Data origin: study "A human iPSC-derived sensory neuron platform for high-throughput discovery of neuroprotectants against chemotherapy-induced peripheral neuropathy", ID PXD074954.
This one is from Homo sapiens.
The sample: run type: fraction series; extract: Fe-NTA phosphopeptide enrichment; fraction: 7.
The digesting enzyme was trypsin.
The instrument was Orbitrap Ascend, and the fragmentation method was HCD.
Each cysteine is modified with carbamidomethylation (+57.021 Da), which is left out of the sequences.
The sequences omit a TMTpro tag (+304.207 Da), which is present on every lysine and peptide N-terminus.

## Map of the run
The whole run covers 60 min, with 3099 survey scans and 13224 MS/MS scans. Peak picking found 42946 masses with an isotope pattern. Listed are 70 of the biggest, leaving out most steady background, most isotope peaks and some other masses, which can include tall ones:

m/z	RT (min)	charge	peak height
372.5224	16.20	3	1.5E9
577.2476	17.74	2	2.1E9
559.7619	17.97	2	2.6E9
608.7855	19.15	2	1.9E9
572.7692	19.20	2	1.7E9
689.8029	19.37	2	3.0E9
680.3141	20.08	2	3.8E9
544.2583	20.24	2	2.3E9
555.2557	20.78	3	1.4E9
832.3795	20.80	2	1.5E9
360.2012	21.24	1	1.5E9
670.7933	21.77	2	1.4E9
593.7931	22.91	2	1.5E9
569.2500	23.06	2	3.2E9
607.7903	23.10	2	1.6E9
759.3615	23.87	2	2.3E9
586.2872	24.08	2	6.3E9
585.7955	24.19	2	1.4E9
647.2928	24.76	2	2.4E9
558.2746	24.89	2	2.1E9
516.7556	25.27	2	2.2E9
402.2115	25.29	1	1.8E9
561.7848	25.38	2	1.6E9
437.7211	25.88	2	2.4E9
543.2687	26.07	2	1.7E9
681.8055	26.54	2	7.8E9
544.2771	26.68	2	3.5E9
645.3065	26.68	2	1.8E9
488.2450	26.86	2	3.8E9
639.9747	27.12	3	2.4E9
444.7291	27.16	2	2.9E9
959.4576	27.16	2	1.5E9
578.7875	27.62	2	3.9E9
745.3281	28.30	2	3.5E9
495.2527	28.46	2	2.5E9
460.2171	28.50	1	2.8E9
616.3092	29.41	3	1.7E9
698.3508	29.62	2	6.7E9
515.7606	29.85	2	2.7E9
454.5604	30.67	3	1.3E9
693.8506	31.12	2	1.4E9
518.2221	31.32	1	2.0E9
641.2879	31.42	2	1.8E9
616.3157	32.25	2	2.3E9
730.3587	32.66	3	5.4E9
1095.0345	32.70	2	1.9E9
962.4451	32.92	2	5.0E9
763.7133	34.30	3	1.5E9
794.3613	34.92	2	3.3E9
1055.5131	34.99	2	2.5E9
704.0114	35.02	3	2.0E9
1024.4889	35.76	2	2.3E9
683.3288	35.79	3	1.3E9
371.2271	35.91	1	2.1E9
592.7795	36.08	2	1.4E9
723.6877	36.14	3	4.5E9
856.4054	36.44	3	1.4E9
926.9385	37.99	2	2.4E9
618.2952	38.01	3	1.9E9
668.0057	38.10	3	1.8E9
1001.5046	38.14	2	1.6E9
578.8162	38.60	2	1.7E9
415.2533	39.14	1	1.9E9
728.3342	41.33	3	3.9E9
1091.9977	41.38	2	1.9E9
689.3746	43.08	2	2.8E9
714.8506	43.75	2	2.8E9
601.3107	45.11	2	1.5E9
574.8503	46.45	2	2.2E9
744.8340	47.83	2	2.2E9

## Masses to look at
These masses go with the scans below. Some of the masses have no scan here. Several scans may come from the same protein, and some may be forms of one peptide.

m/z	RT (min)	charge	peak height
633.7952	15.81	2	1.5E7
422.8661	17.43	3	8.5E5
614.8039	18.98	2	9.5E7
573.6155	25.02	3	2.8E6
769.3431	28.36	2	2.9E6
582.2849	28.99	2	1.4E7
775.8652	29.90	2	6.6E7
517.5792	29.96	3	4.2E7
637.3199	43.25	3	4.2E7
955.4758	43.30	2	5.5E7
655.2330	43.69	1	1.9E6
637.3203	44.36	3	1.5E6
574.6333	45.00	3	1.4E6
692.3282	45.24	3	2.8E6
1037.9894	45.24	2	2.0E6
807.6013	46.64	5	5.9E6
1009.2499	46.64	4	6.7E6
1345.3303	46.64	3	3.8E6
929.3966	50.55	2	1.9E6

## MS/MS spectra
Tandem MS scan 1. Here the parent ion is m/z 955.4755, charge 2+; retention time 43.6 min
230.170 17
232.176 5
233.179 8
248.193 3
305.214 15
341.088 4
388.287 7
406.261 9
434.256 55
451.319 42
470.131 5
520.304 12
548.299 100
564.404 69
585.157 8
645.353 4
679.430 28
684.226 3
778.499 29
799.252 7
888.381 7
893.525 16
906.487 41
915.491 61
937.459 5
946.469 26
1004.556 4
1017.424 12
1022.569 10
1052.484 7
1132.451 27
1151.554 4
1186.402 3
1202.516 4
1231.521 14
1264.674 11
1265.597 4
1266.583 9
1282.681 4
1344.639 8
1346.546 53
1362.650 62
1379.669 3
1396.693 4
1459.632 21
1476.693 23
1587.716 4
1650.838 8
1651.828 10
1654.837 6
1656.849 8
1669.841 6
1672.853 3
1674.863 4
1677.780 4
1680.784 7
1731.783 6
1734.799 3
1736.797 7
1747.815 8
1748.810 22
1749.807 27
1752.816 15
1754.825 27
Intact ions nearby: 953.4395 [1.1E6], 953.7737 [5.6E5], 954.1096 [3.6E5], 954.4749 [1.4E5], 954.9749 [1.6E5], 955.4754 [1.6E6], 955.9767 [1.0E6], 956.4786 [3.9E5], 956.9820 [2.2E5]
Sequence: ENPY[+79.9663]EDVDLK 99%
Source protein: DENN domain-containing protein 2B (DENND2B, P78524)
Explained peaks: 451.319: y1, 564.404: y2, 679.430: y3, 778.499: y4, 893.525: y5, 1022.569: y6, 1265.597: y7, 1362.650: y8, 1476.693: y9, 434.256: b1, 548.299: b2, 645.353: b3, 888.381: b4, 1017.424: b5, 1132.451: b6, 1231.521: b7, 1346.546: b8, 1459.632: b9, 1004.556: y6-H2O, 1344.639: y8-H2O, 406.261: a1, 520.304: a2, 906.487: prec-H3PO4²⁺, 946.469: prec-H2O²⁺, 341.088: int PY[+79.9663], 470.131: int PY[+79.9663]E, 585.157: int PY[+79.9663]ED, 684.226: int PY[+79.9663]EDV, 799.252: int PY[+79.9663]EDVD, 305.214: cleaved tag

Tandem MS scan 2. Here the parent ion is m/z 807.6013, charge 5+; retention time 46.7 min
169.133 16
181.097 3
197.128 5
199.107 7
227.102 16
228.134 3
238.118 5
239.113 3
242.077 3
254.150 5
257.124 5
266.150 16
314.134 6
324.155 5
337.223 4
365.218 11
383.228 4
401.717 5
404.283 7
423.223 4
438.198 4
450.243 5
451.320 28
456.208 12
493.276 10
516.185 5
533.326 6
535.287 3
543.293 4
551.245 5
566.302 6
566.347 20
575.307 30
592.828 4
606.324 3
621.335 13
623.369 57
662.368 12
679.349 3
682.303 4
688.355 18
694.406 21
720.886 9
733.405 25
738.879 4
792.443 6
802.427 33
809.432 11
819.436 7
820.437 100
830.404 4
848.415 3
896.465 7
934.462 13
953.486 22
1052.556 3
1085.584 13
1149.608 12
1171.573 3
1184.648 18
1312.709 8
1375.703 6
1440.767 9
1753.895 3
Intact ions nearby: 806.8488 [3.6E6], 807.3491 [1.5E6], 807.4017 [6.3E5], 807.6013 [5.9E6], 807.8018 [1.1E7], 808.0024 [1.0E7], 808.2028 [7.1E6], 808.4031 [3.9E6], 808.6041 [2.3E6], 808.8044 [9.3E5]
Sequence: VEEASPPAVQQPTDPAS[+79.9663]PTVATTPEPVGSDAGDK 75% or VEEASPPAVQQPTDPASPT[+79.9663]VATTPEPVGSDAGDK 10% or VEEASPPAVQQPTDPASPTVAT[+79.9663]TPEPVGSDAGDK 5% or VEEASPPAVQQPTDPASPTVATT[+79.9663]PEPVGSDAGDK 5%
Source protein: DNA (cytosine-5)-methyltransferase 3A (DNMT3A, Q9Y6K1)
Explained peaks (top candidate): 451.320: y1, 566.347: y2, 623.369: y3, 694.406: y4, 809.432: y5, 896.465: y6, 953.486: y7, 1052.556: y8, 1149.608: y9, 575.307: y9²⁺, 1375.703: y11, 688.355: y11²⁺, 738.879: y12²⁺, 404.283: b1, 533.326: b2, 662.368: b3, 733.405: b4, 820.437: b5, 1085.584: b8, 1184.648: b9, 1312.709: b10, 1440.767: b11, 1753.895: b14, 566.302: y9-H2O²⁺, 679.349: y11-H2O²⁺, 802.427: b5-H2O, 792.443: a5, 169.133: int PV-CO, 181.097: int PT-H2O, 197.128: int PV, 199.107: int PT, 227.102: int PE, 228.134: int VQ, 254.150: int PVG, 257.124: int QQ, 266.150: int PPA, 314.134: int PTD, 324.155: int PEP, 365.218: int PPAV, 423.223: int PEPV, 456.208: int PVGSD, 493.276: int PPAVQ, 621.335: int PPAVQQ

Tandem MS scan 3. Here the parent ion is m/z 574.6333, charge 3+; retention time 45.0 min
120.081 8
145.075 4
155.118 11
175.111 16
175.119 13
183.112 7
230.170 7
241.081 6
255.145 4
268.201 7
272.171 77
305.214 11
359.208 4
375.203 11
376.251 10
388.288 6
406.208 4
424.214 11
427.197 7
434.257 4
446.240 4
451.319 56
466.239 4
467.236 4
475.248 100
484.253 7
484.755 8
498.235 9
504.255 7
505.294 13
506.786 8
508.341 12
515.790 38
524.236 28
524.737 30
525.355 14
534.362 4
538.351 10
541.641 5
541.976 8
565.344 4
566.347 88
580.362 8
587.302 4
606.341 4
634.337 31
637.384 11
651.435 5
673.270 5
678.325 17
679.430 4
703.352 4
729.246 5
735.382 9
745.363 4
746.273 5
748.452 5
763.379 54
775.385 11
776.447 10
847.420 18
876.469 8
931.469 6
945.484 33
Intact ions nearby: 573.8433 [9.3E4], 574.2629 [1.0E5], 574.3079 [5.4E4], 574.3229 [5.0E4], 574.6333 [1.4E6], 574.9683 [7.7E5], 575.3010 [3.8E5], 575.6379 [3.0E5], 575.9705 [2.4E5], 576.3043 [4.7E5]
Sequence: AEEELS[+79.9663]IDK 99%
Source protein: Eukaryotic translation initiation factor 4 gamma 3 (EIF4G3, O43432)
Explained peaks: 451.319: y1, 566.347: y2, 679.430: y3, 376.251: b1, 505.294: b2, 634.337: b3, 763.379: b4, 876.469: b5, 748.452: y4-H3PO4, 745.363: b4-H2O, 945.484: b6-H3PO4, 606.341: a3, 735.382: a4, 541.976: prec-H3PO4³⁺, 305.214: cleaved tag

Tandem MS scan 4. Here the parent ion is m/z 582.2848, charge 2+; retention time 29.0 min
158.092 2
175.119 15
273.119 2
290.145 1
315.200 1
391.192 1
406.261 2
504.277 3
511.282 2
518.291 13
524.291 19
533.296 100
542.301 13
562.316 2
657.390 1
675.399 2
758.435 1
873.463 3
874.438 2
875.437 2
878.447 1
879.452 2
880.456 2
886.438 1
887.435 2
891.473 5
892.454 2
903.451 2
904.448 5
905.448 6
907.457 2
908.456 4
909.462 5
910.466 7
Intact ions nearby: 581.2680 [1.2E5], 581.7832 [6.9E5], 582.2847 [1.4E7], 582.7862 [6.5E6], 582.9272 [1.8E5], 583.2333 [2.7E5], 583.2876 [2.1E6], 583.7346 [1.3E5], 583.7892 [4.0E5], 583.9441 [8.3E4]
Sequence: TS[+79.9663]SLTDR 50% or TSS[+79.9663]LTDR 45%
Source protein: Long-chain-fatty-acid--CoA ligase ACSBG1 (ACSBG1, Q96GR2)
Explained peaks (top candidate): 175.119: y1, 290.145: y2, 391.192: y3, 504.277: y4, 406.261: b1, 158.092: y1-NH3, 273.119: y2-NH3, 562.316: b3-H3PO4, 675.399: b4-H3PO4, 891.473: b6-H3PO4, 533.296: prec-H3PO4²⁺

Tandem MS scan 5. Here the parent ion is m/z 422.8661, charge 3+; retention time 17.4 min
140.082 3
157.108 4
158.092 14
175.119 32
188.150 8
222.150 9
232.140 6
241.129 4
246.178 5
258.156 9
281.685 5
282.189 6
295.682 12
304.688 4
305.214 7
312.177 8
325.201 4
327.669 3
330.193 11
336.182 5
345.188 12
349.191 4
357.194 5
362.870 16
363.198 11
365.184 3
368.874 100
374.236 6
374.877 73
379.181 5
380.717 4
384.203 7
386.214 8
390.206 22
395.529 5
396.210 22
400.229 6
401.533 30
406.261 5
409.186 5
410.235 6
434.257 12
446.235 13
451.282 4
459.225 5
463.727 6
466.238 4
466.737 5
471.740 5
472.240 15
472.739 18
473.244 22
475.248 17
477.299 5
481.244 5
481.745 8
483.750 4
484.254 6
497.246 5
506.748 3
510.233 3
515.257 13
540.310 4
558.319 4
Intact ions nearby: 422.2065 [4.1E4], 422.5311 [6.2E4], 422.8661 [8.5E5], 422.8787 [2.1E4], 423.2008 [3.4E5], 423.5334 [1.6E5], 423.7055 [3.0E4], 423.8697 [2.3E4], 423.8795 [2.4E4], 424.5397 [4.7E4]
Sequence: ERS[+79.9663]TSM[+15.9949]R 98%
Source protein: Splicing regulatory glutamine/lysine-rich protein 1 (SREK1, Q8WXA9)
Explained peaks: 175.119: y1, 409.186: y3, 510.233: y4, 434.257: b1, 295.682: b2²⁺, 379.181: b3²⁺, 157.108: y1-H2O, 158.092: y1-NH3, 258.156: y2-CH4SO, 345.188: y3-CH4SO, 446.235: y4-CH4SO, 330.193: b3-H3PO4²⁺, 380.717: b4-H3PO4²⁺, 406.261: a1, 390.206: prec-H3PO4³⁺, 401.533: prec-CH4SO³⁺, 305.214: cleaved tag

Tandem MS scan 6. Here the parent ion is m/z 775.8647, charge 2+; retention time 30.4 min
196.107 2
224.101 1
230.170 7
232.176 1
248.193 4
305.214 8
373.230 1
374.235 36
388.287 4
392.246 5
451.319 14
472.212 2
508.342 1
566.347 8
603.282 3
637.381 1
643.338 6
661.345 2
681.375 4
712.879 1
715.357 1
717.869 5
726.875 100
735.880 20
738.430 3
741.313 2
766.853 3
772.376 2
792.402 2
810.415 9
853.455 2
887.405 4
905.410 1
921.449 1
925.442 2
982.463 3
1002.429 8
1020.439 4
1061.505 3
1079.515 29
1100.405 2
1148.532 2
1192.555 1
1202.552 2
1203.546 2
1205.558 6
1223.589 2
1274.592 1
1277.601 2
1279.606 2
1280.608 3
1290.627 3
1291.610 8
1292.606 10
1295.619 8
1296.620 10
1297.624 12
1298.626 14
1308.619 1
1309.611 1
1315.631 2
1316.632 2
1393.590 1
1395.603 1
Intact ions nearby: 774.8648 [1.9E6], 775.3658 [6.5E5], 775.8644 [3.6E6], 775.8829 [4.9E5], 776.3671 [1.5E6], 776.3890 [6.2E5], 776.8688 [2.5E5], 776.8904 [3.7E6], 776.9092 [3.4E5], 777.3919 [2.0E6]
Sequence: S[+79.9663]PGDEDDK 99%
Source protein: Hepatoma-derived growth factor-related protein 3 (HDGFL3, Q9Y3E1)
Explained peaks: 451.319: y1, 566.347: y2, 681.375: y3, 810.415: y4, 925.442: y5, 982.463: y6, 1079.515: y7, 472.212: b1, 741.313: b4, 1100.405: b7, 792.402: y4-H2O, 1061.505: y7-H2O, 643.338: b4-H3PO4, 772.376: b5-H3PO4, 887.405: b6-H3PO4, 1002.429: b7-H3PO4, 726.875: prec-H3PO4²⁺, 766.853: prec-H2O²⁺, 305.214: cleaved tag

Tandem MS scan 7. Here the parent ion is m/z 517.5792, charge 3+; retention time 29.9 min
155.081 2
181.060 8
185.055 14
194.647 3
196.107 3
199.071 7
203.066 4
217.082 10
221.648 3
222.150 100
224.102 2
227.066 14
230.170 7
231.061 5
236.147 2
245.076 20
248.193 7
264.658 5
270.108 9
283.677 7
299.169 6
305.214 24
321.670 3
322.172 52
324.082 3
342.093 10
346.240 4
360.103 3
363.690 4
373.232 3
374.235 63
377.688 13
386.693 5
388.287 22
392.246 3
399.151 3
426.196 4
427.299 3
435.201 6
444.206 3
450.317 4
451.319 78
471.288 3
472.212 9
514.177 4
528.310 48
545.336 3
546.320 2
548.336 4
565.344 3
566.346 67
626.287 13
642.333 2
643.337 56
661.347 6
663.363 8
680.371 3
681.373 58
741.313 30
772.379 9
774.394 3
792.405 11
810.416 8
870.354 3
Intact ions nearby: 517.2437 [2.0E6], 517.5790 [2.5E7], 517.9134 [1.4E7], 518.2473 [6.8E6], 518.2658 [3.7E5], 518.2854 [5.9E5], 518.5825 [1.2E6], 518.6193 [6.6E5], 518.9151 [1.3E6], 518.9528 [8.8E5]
The same neutral mass as scan 6, at another charge and at about the same time. Shared peaks include that scan's b1, b4, y1, y2, y3 and y4.
Sequence: S[+79.9663]PGDEDDK 99%
Source protein: Hepatoma-derived growth factor-related protein 3 (HDGFL3, Q9Y3E1)
Explained peaks: 451.319: y1, 566.346: y2, 283.677: y2²⁺, 681.373: y3, 810.416: y4, 472.212: b1, 626.287: b3, 741.313: b4, 870.354: b5, 548.336: y2-H2O, 663.363: y3-H2O, 792.405: y4-H2O, 471.288: b2-H3PO4, 528.310: b3-H3PO4, 643.337: b4-H3PO4, 772.379: b5-H3PO4, 155.081: int PG, 203.066: int DD-CO, 217.082: int DE-CO, 227.066: int DE-H2O, 231.061: int DD, 245.076: int DE, 270.108: int PGD, 342.093: int DED-H2O, 360.103: int DED, 399.151: int PGDE, 514.177: int PGDED, 305.214: cleaved tag

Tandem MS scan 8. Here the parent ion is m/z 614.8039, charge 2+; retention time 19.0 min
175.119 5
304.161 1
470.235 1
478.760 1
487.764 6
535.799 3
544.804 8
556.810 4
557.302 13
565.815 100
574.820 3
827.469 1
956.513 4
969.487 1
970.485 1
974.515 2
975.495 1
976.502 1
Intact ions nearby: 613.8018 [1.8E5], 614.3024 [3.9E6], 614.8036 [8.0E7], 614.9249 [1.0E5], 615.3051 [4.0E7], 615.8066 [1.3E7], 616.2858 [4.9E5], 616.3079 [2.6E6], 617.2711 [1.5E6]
Sequence: ERAPS[+79.9663]ER 99%
Source protein: Segment polarity protein dishevelled homolog DVL-3 (DVL3, Q92997)
Explained peaks: 175.119: y1, 304.161: y2, 470.235: y4-H3PO4, 827.469: b5-H3PO4, 956.513: b6-H3PO4, 478.760: b6-H3PO4²⁺, 565.815: prec-H3PO4²⁺

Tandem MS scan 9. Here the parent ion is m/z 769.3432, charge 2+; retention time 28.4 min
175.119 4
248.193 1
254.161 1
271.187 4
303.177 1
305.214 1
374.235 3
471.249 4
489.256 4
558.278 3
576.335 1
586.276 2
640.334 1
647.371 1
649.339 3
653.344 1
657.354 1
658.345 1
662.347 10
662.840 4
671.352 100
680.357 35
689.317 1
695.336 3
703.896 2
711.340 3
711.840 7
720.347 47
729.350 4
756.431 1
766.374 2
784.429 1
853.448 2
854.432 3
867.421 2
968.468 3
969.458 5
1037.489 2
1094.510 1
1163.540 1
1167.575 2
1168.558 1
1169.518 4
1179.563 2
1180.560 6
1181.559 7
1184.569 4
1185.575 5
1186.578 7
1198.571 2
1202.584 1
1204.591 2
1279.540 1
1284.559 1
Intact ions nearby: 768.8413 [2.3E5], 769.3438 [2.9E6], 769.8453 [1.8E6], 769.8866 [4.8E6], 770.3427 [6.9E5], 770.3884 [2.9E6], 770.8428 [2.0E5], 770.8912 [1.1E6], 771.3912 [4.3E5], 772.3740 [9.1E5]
Sequence: not identified

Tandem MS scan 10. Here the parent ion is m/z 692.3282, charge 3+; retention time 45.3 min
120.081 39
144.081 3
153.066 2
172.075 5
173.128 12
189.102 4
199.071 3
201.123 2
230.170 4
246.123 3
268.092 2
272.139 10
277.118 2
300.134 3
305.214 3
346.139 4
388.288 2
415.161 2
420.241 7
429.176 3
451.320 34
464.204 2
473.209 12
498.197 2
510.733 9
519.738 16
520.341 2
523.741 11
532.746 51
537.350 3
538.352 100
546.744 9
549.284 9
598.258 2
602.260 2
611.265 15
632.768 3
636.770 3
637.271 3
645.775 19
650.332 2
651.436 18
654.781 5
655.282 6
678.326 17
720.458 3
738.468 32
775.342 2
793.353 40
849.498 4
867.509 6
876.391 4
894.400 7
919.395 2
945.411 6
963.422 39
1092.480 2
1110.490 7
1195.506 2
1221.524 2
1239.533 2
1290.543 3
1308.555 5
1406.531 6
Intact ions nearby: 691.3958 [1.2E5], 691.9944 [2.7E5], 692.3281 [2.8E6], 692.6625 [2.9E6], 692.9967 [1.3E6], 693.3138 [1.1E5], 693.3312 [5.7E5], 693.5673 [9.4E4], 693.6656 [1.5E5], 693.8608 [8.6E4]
Sequence: DEEDTS[+79.9663]FESLSK 98%
Source protein: TRAF family member-associated NF-kappa-B activator (TANK, Q92844)
Explained peaks: 451.320: y1, 538.352: y2, 651.436: y3, 738.468: y4, 867.509: y5, 420.241: b1, 549.284: b2, 678.326: b3, 793.353: b4, 894.400: b5, 520.341: y2-H2O, 720.458: y4-H2O, 849.498: y5-H2O, 775.342: b4-H2O, 876.391: b5-H2O, 963.422: b6-H3PO4, 1110.490: b7-H3PO4, 1239.533: b8-H3PO4, 1406.531: b9-H2O, 650.332: a3, 173.128: int SL-CO, 201.123: int SL, 277.118: int FE, 120.081: imm F, 305.214: cleaved tag

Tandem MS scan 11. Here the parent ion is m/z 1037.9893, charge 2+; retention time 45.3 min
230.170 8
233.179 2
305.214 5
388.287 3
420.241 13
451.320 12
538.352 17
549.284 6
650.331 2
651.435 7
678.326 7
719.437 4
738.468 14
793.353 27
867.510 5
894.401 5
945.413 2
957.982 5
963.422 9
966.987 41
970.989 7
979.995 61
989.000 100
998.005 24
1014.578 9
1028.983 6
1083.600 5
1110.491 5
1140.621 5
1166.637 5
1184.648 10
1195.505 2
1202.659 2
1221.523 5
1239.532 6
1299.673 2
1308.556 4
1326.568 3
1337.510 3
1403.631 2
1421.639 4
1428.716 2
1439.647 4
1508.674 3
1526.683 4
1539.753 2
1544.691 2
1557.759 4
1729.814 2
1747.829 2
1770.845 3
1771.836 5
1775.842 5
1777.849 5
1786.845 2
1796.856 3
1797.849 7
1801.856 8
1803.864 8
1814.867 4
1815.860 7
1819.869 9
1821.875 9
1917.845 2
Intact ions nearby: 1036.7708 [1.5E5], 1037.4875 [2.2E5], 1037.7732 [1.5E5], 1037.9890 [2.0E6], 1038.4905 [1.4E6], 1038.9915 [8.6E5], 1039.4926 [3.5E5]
The same neutral mass as scan 10, in a different charge state and at about the same time. The peaks in common include scan 10's b3, b4, b5, y1, y2, y3, y4 and y5.
Sequence: DEEDTS[+79.9663]FESLSK 99%
Source protein: TRAF family member-associated NF-kappa-B activator (TANK, Q92844)
Explained peaks: 451.320: y1, 538.352: y2, 651.435: y3, 738.468: y4, 867.510: y5, 1014.578: y6, 1526.683: y10, 420.241: b1, 549.284: b2, 678.326: b3, 793.353: b4, 894.401: b5, 1337.510: b8, 1083.600: y7-H3PO4, 1184.648: y8-H3PO4, 1299.673: y9-H3PO4, 1428.716: y10-H3PO4, 1508.674: y10-H2O, 1557.759: y11-H3PO4, 963.422: b6-H3PO4, 1110.491: b7-H3PO4, 1239.532: b8-H3PO4, 1326.568: b9-H3PO4, 1439.647: b10-H3PO4, 650.331: a3, 989.000: prec-H3PO4²⁺, 1028.983: prec-H2O²⁺, 305.214: cleaved tag

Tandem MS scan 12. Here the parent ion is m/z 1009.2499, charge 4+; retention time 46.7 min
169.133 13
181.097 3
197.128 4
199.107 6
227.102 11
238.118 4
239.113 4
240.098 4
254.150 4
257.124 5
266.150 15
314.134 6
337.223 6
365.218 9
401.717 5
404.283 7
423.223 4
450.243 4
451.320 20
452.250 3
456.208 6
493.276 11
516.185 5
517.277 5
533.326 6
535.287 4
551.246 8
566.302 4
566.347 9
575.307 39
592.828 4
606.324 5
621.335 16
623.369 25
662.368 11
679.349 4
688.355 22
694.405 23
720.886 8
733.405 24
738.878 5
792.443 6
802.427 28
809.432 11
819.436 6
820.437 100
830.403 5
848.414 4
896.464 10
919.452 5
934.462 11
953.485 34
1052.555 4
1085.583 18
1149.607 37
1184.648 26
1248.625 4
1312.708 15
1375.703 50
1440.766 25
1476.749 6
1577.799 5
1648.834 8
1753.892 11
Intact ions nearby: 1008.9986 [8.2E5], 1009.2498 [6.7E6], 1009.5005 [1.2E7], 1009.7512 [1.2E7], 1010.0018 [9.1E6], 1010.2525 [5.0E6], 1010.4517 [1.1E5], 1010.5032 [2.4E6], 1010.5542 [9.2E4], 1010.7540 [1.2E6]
Sequence: VEEASPPAVQQPTDPAS[+79.9663]PTVATTPEPVGSDAGDK 90% or VEEASPPAVQQPTDPASPT[+79.9663]VATTPEPVGSDAGDK 10%
Source protein: DNA (cytosine-5)-methyltransferase 3A (DNMT3A, Q9Y6K1)
Explained peaks (top candidate): 451.320: y1, 566.347: y2, 623.369: y3, 694.405: y4, 809.432: y5, 896.464: y6, 953.485: y7, 1052.555: y8, 1149.607: y9, 575.307: y9²⁺, 1375.703: y11, 688.355: y11²⁺, 1476.749: y12, 738.878: y12²⁺, 1577.799: y13, 1648.834: y14, 404.283: b1, 533.326: b2, 662.368: b3, 733.405: b4, 820.437: b5, 1085.583: b8, 1184.648: b9, 1312.708: b10, 1440.766: b11, 1753.892: b14, 566.302: y9-H2O²⁺, 679.349: y11-H2O²⁺, 1248.625: y23-H3PO4²⁺, 802.427: b5-H2O, 792.443: a5, 169.133: int PV-CO, 181.097: int PT-H2O, 197.128: int PV, 199.107: int PT, 227.102: int PE, 254.150: int PVG, 257.124: int QQ, 266.150: int PPA, 314.134: int PTD, 365.218: int PPAV, 423.223: int PEPV, 456.208: int PVGSD, 493.276: int PPAVQ, 621.335: int PPAVQQ

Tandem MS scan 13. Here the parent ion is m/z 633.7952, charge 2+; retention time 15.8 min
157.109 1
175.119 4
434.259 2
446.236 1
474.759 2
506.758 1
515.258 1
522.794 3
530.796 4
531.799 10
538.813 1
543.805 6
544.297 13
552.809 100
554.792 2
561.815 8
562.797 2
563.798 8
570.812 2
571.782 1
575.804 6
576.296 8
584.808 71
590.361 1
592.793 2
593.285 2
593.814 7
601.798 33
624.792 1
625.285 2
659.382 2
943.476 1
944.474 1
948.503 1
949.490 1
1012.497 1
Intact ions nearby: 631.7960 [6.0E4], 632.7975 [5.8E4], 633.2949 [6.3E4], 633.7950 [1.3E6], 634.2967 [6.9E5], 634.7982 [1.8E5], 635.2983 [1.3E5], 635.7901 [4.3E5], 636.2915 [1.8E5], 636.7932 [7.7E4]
Sequence: ERS[+79.9663]TSM[+15.9949]R 55% or ERSTS[+79.9663]M[+15.9949]R 25% or ERST[+79.9663]SM[+15.9949]R 15%
Source protein: Splicing regulatory glutamine/lysine-rich protein 1 (SREK1, Q8WXA9)
Explained peaks (top candidate): 175.119: y1, 434.259: b1, 590.361: b2, 157.109: y1-H2O, 446.236: y4-CH4SO, 659.382: b3-H3PO4, 584.808: prec-H3PO4²⁺, 601.798: prec-CH4SO²⁺, 624.792: prec-H2O²⁺, 625.285: prec-NH3²⁺

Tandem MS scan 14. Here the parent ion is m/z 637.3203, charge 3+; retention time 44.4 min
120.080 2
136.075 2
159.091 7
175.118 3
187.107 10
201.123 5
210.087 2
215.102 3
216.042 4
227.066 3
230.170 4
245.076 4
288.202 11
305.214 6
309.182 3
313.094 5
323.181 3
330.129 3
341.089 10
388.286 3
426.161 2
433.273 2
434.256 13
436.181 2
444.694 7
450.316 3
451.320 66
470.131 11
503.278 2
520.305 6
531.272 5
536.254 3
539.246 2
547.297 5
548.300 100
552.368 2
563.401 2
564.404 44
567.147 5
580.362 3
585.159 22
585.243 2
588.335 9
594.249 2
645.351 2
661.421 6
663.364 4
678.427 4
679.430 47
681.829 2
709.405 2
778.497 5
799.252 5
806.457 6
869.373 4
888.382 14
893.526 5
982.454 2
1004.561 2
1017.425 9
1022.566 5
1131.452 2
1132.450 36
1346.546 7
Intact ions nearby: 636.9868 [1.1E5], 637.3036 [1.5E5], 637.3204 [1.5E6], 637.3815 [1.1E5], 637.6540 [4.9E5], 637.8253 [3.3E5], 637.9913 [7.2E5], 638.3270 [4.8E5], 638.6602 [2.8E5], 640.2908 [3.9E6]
The same neutral mass as scan 1, in a different charge state. The peaks in common include scan 1's b6, b8, y1, y2, y3, y4, y5 and y6.
Sequence: ENPY[+79.9663]EDVDLK 99%
Source protein: DENN domain-containing protein 2B (DENND2B, P78524)
Explained peaks: 451.320: y1, 564.404: y2, 679.430: y3, 778.497: y4, 893.526: y5, 1022.566: y6, 681.829: y8²⁺, 434.256: b1, 548.300: b2, 645.351: b3, 888.382: b4, 1017.425: b5, 1132.450: b6, 1346.546: b8, 661.421: y3-H2O, 1004.561: y6-H2O, 503.278: y6-NH3²⁺, 531.272: b2-NH3, 520.305: a2, 187.107: int DV-CO, 215.102: int DV, 227.066: int ED-H2O, 245.076: int ED, 313.094: int PY[+79.9663]-CO, 330.129: int DVD, 341.089: int PY[+79.9663], 470.131: int PY[+79.9663]E, 585.159: int PY[+79.9663]ED, 799.252: int PY[+79.9663]EDVD, 136.075: imm Y, 216.042: imm Y(ph), 305.214: cleaved tag

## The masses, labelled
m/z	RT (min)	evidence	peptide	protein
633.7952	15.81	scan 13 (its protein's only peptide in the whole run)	ERS[+79.9663]TSM[+15.9949]R (site uncertain)	SREK1 (rests on one peptide)
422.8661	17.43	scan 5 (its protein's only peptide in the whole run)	ERS[+79.9663]TSM[+15.9949]R	SREK1 (rests on one peptide)
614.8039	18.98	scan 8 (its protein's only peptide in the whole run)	ERAPS[+79.9663]ER	DVL3 (rests on one peptide)
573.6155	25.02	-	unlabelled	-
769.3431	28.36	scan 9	unlabelled	-
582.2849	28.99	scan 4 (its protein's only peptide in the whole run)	TS[+79.9663]SLTDR (site uncertain)	ACSBG1 (rests on one peptide)
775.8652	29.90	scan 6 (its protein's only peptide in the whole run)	S[+79.9663]PGDEDDK	HDGFL3 (rests on one peptide)
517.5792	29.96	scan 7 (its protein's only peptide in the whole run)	S[+79.9663]PGDEDDK	HDGFL3 (rests on one peptide)
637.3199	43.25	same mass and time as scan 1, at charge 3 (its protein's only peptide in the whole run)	ENPY[+79.9663]EDVDLK	DENND2B (rests on one peptide)
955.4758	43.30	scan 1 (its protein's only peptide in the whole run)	ENPY[+79.9663]EDVDLK	DENND2B (rests on one peptide)
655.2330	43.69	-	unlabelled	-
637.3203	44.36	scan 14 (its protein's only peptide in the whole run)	ENPY[+79.9663]EDVDLK	DENND2B (rests on one peptide)
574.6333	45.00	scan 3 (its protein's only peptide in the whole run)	AEEELS[+79.9663]IDK	EIF4G3 (rests on one peptide)
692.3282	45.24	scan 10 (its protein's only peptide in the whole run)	DEEDTS[+79.9663]FESLSK	TANK (rests on one peptide)
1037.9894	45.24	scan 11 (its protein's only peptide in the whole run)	DEEDTS[+79.9663]FESLSK	TANK (rests on one peptide)
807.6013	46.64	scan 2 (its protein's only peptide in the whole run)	VEEASPPAVQQPTDPAS[+79.9663]PTVATTPEPVGSDAGDK (site uncertain)	DNMT3A (rests on one peptide)
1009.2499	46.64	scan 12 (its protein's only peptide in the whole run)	VEEASPPAVQQPTDPAS[+79.9663]PTVATTPEPVGSDAGDK (site uncertain)	DNMT3A (rests on one peptide)
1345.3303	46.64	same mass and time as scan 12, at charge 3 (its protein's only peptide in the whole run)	VEEASPPAVQQPTDPAS[+79.9663]PTVATTPEPVGSDAGDK (site uncertain)	DNMT3A (rests on one peptide)
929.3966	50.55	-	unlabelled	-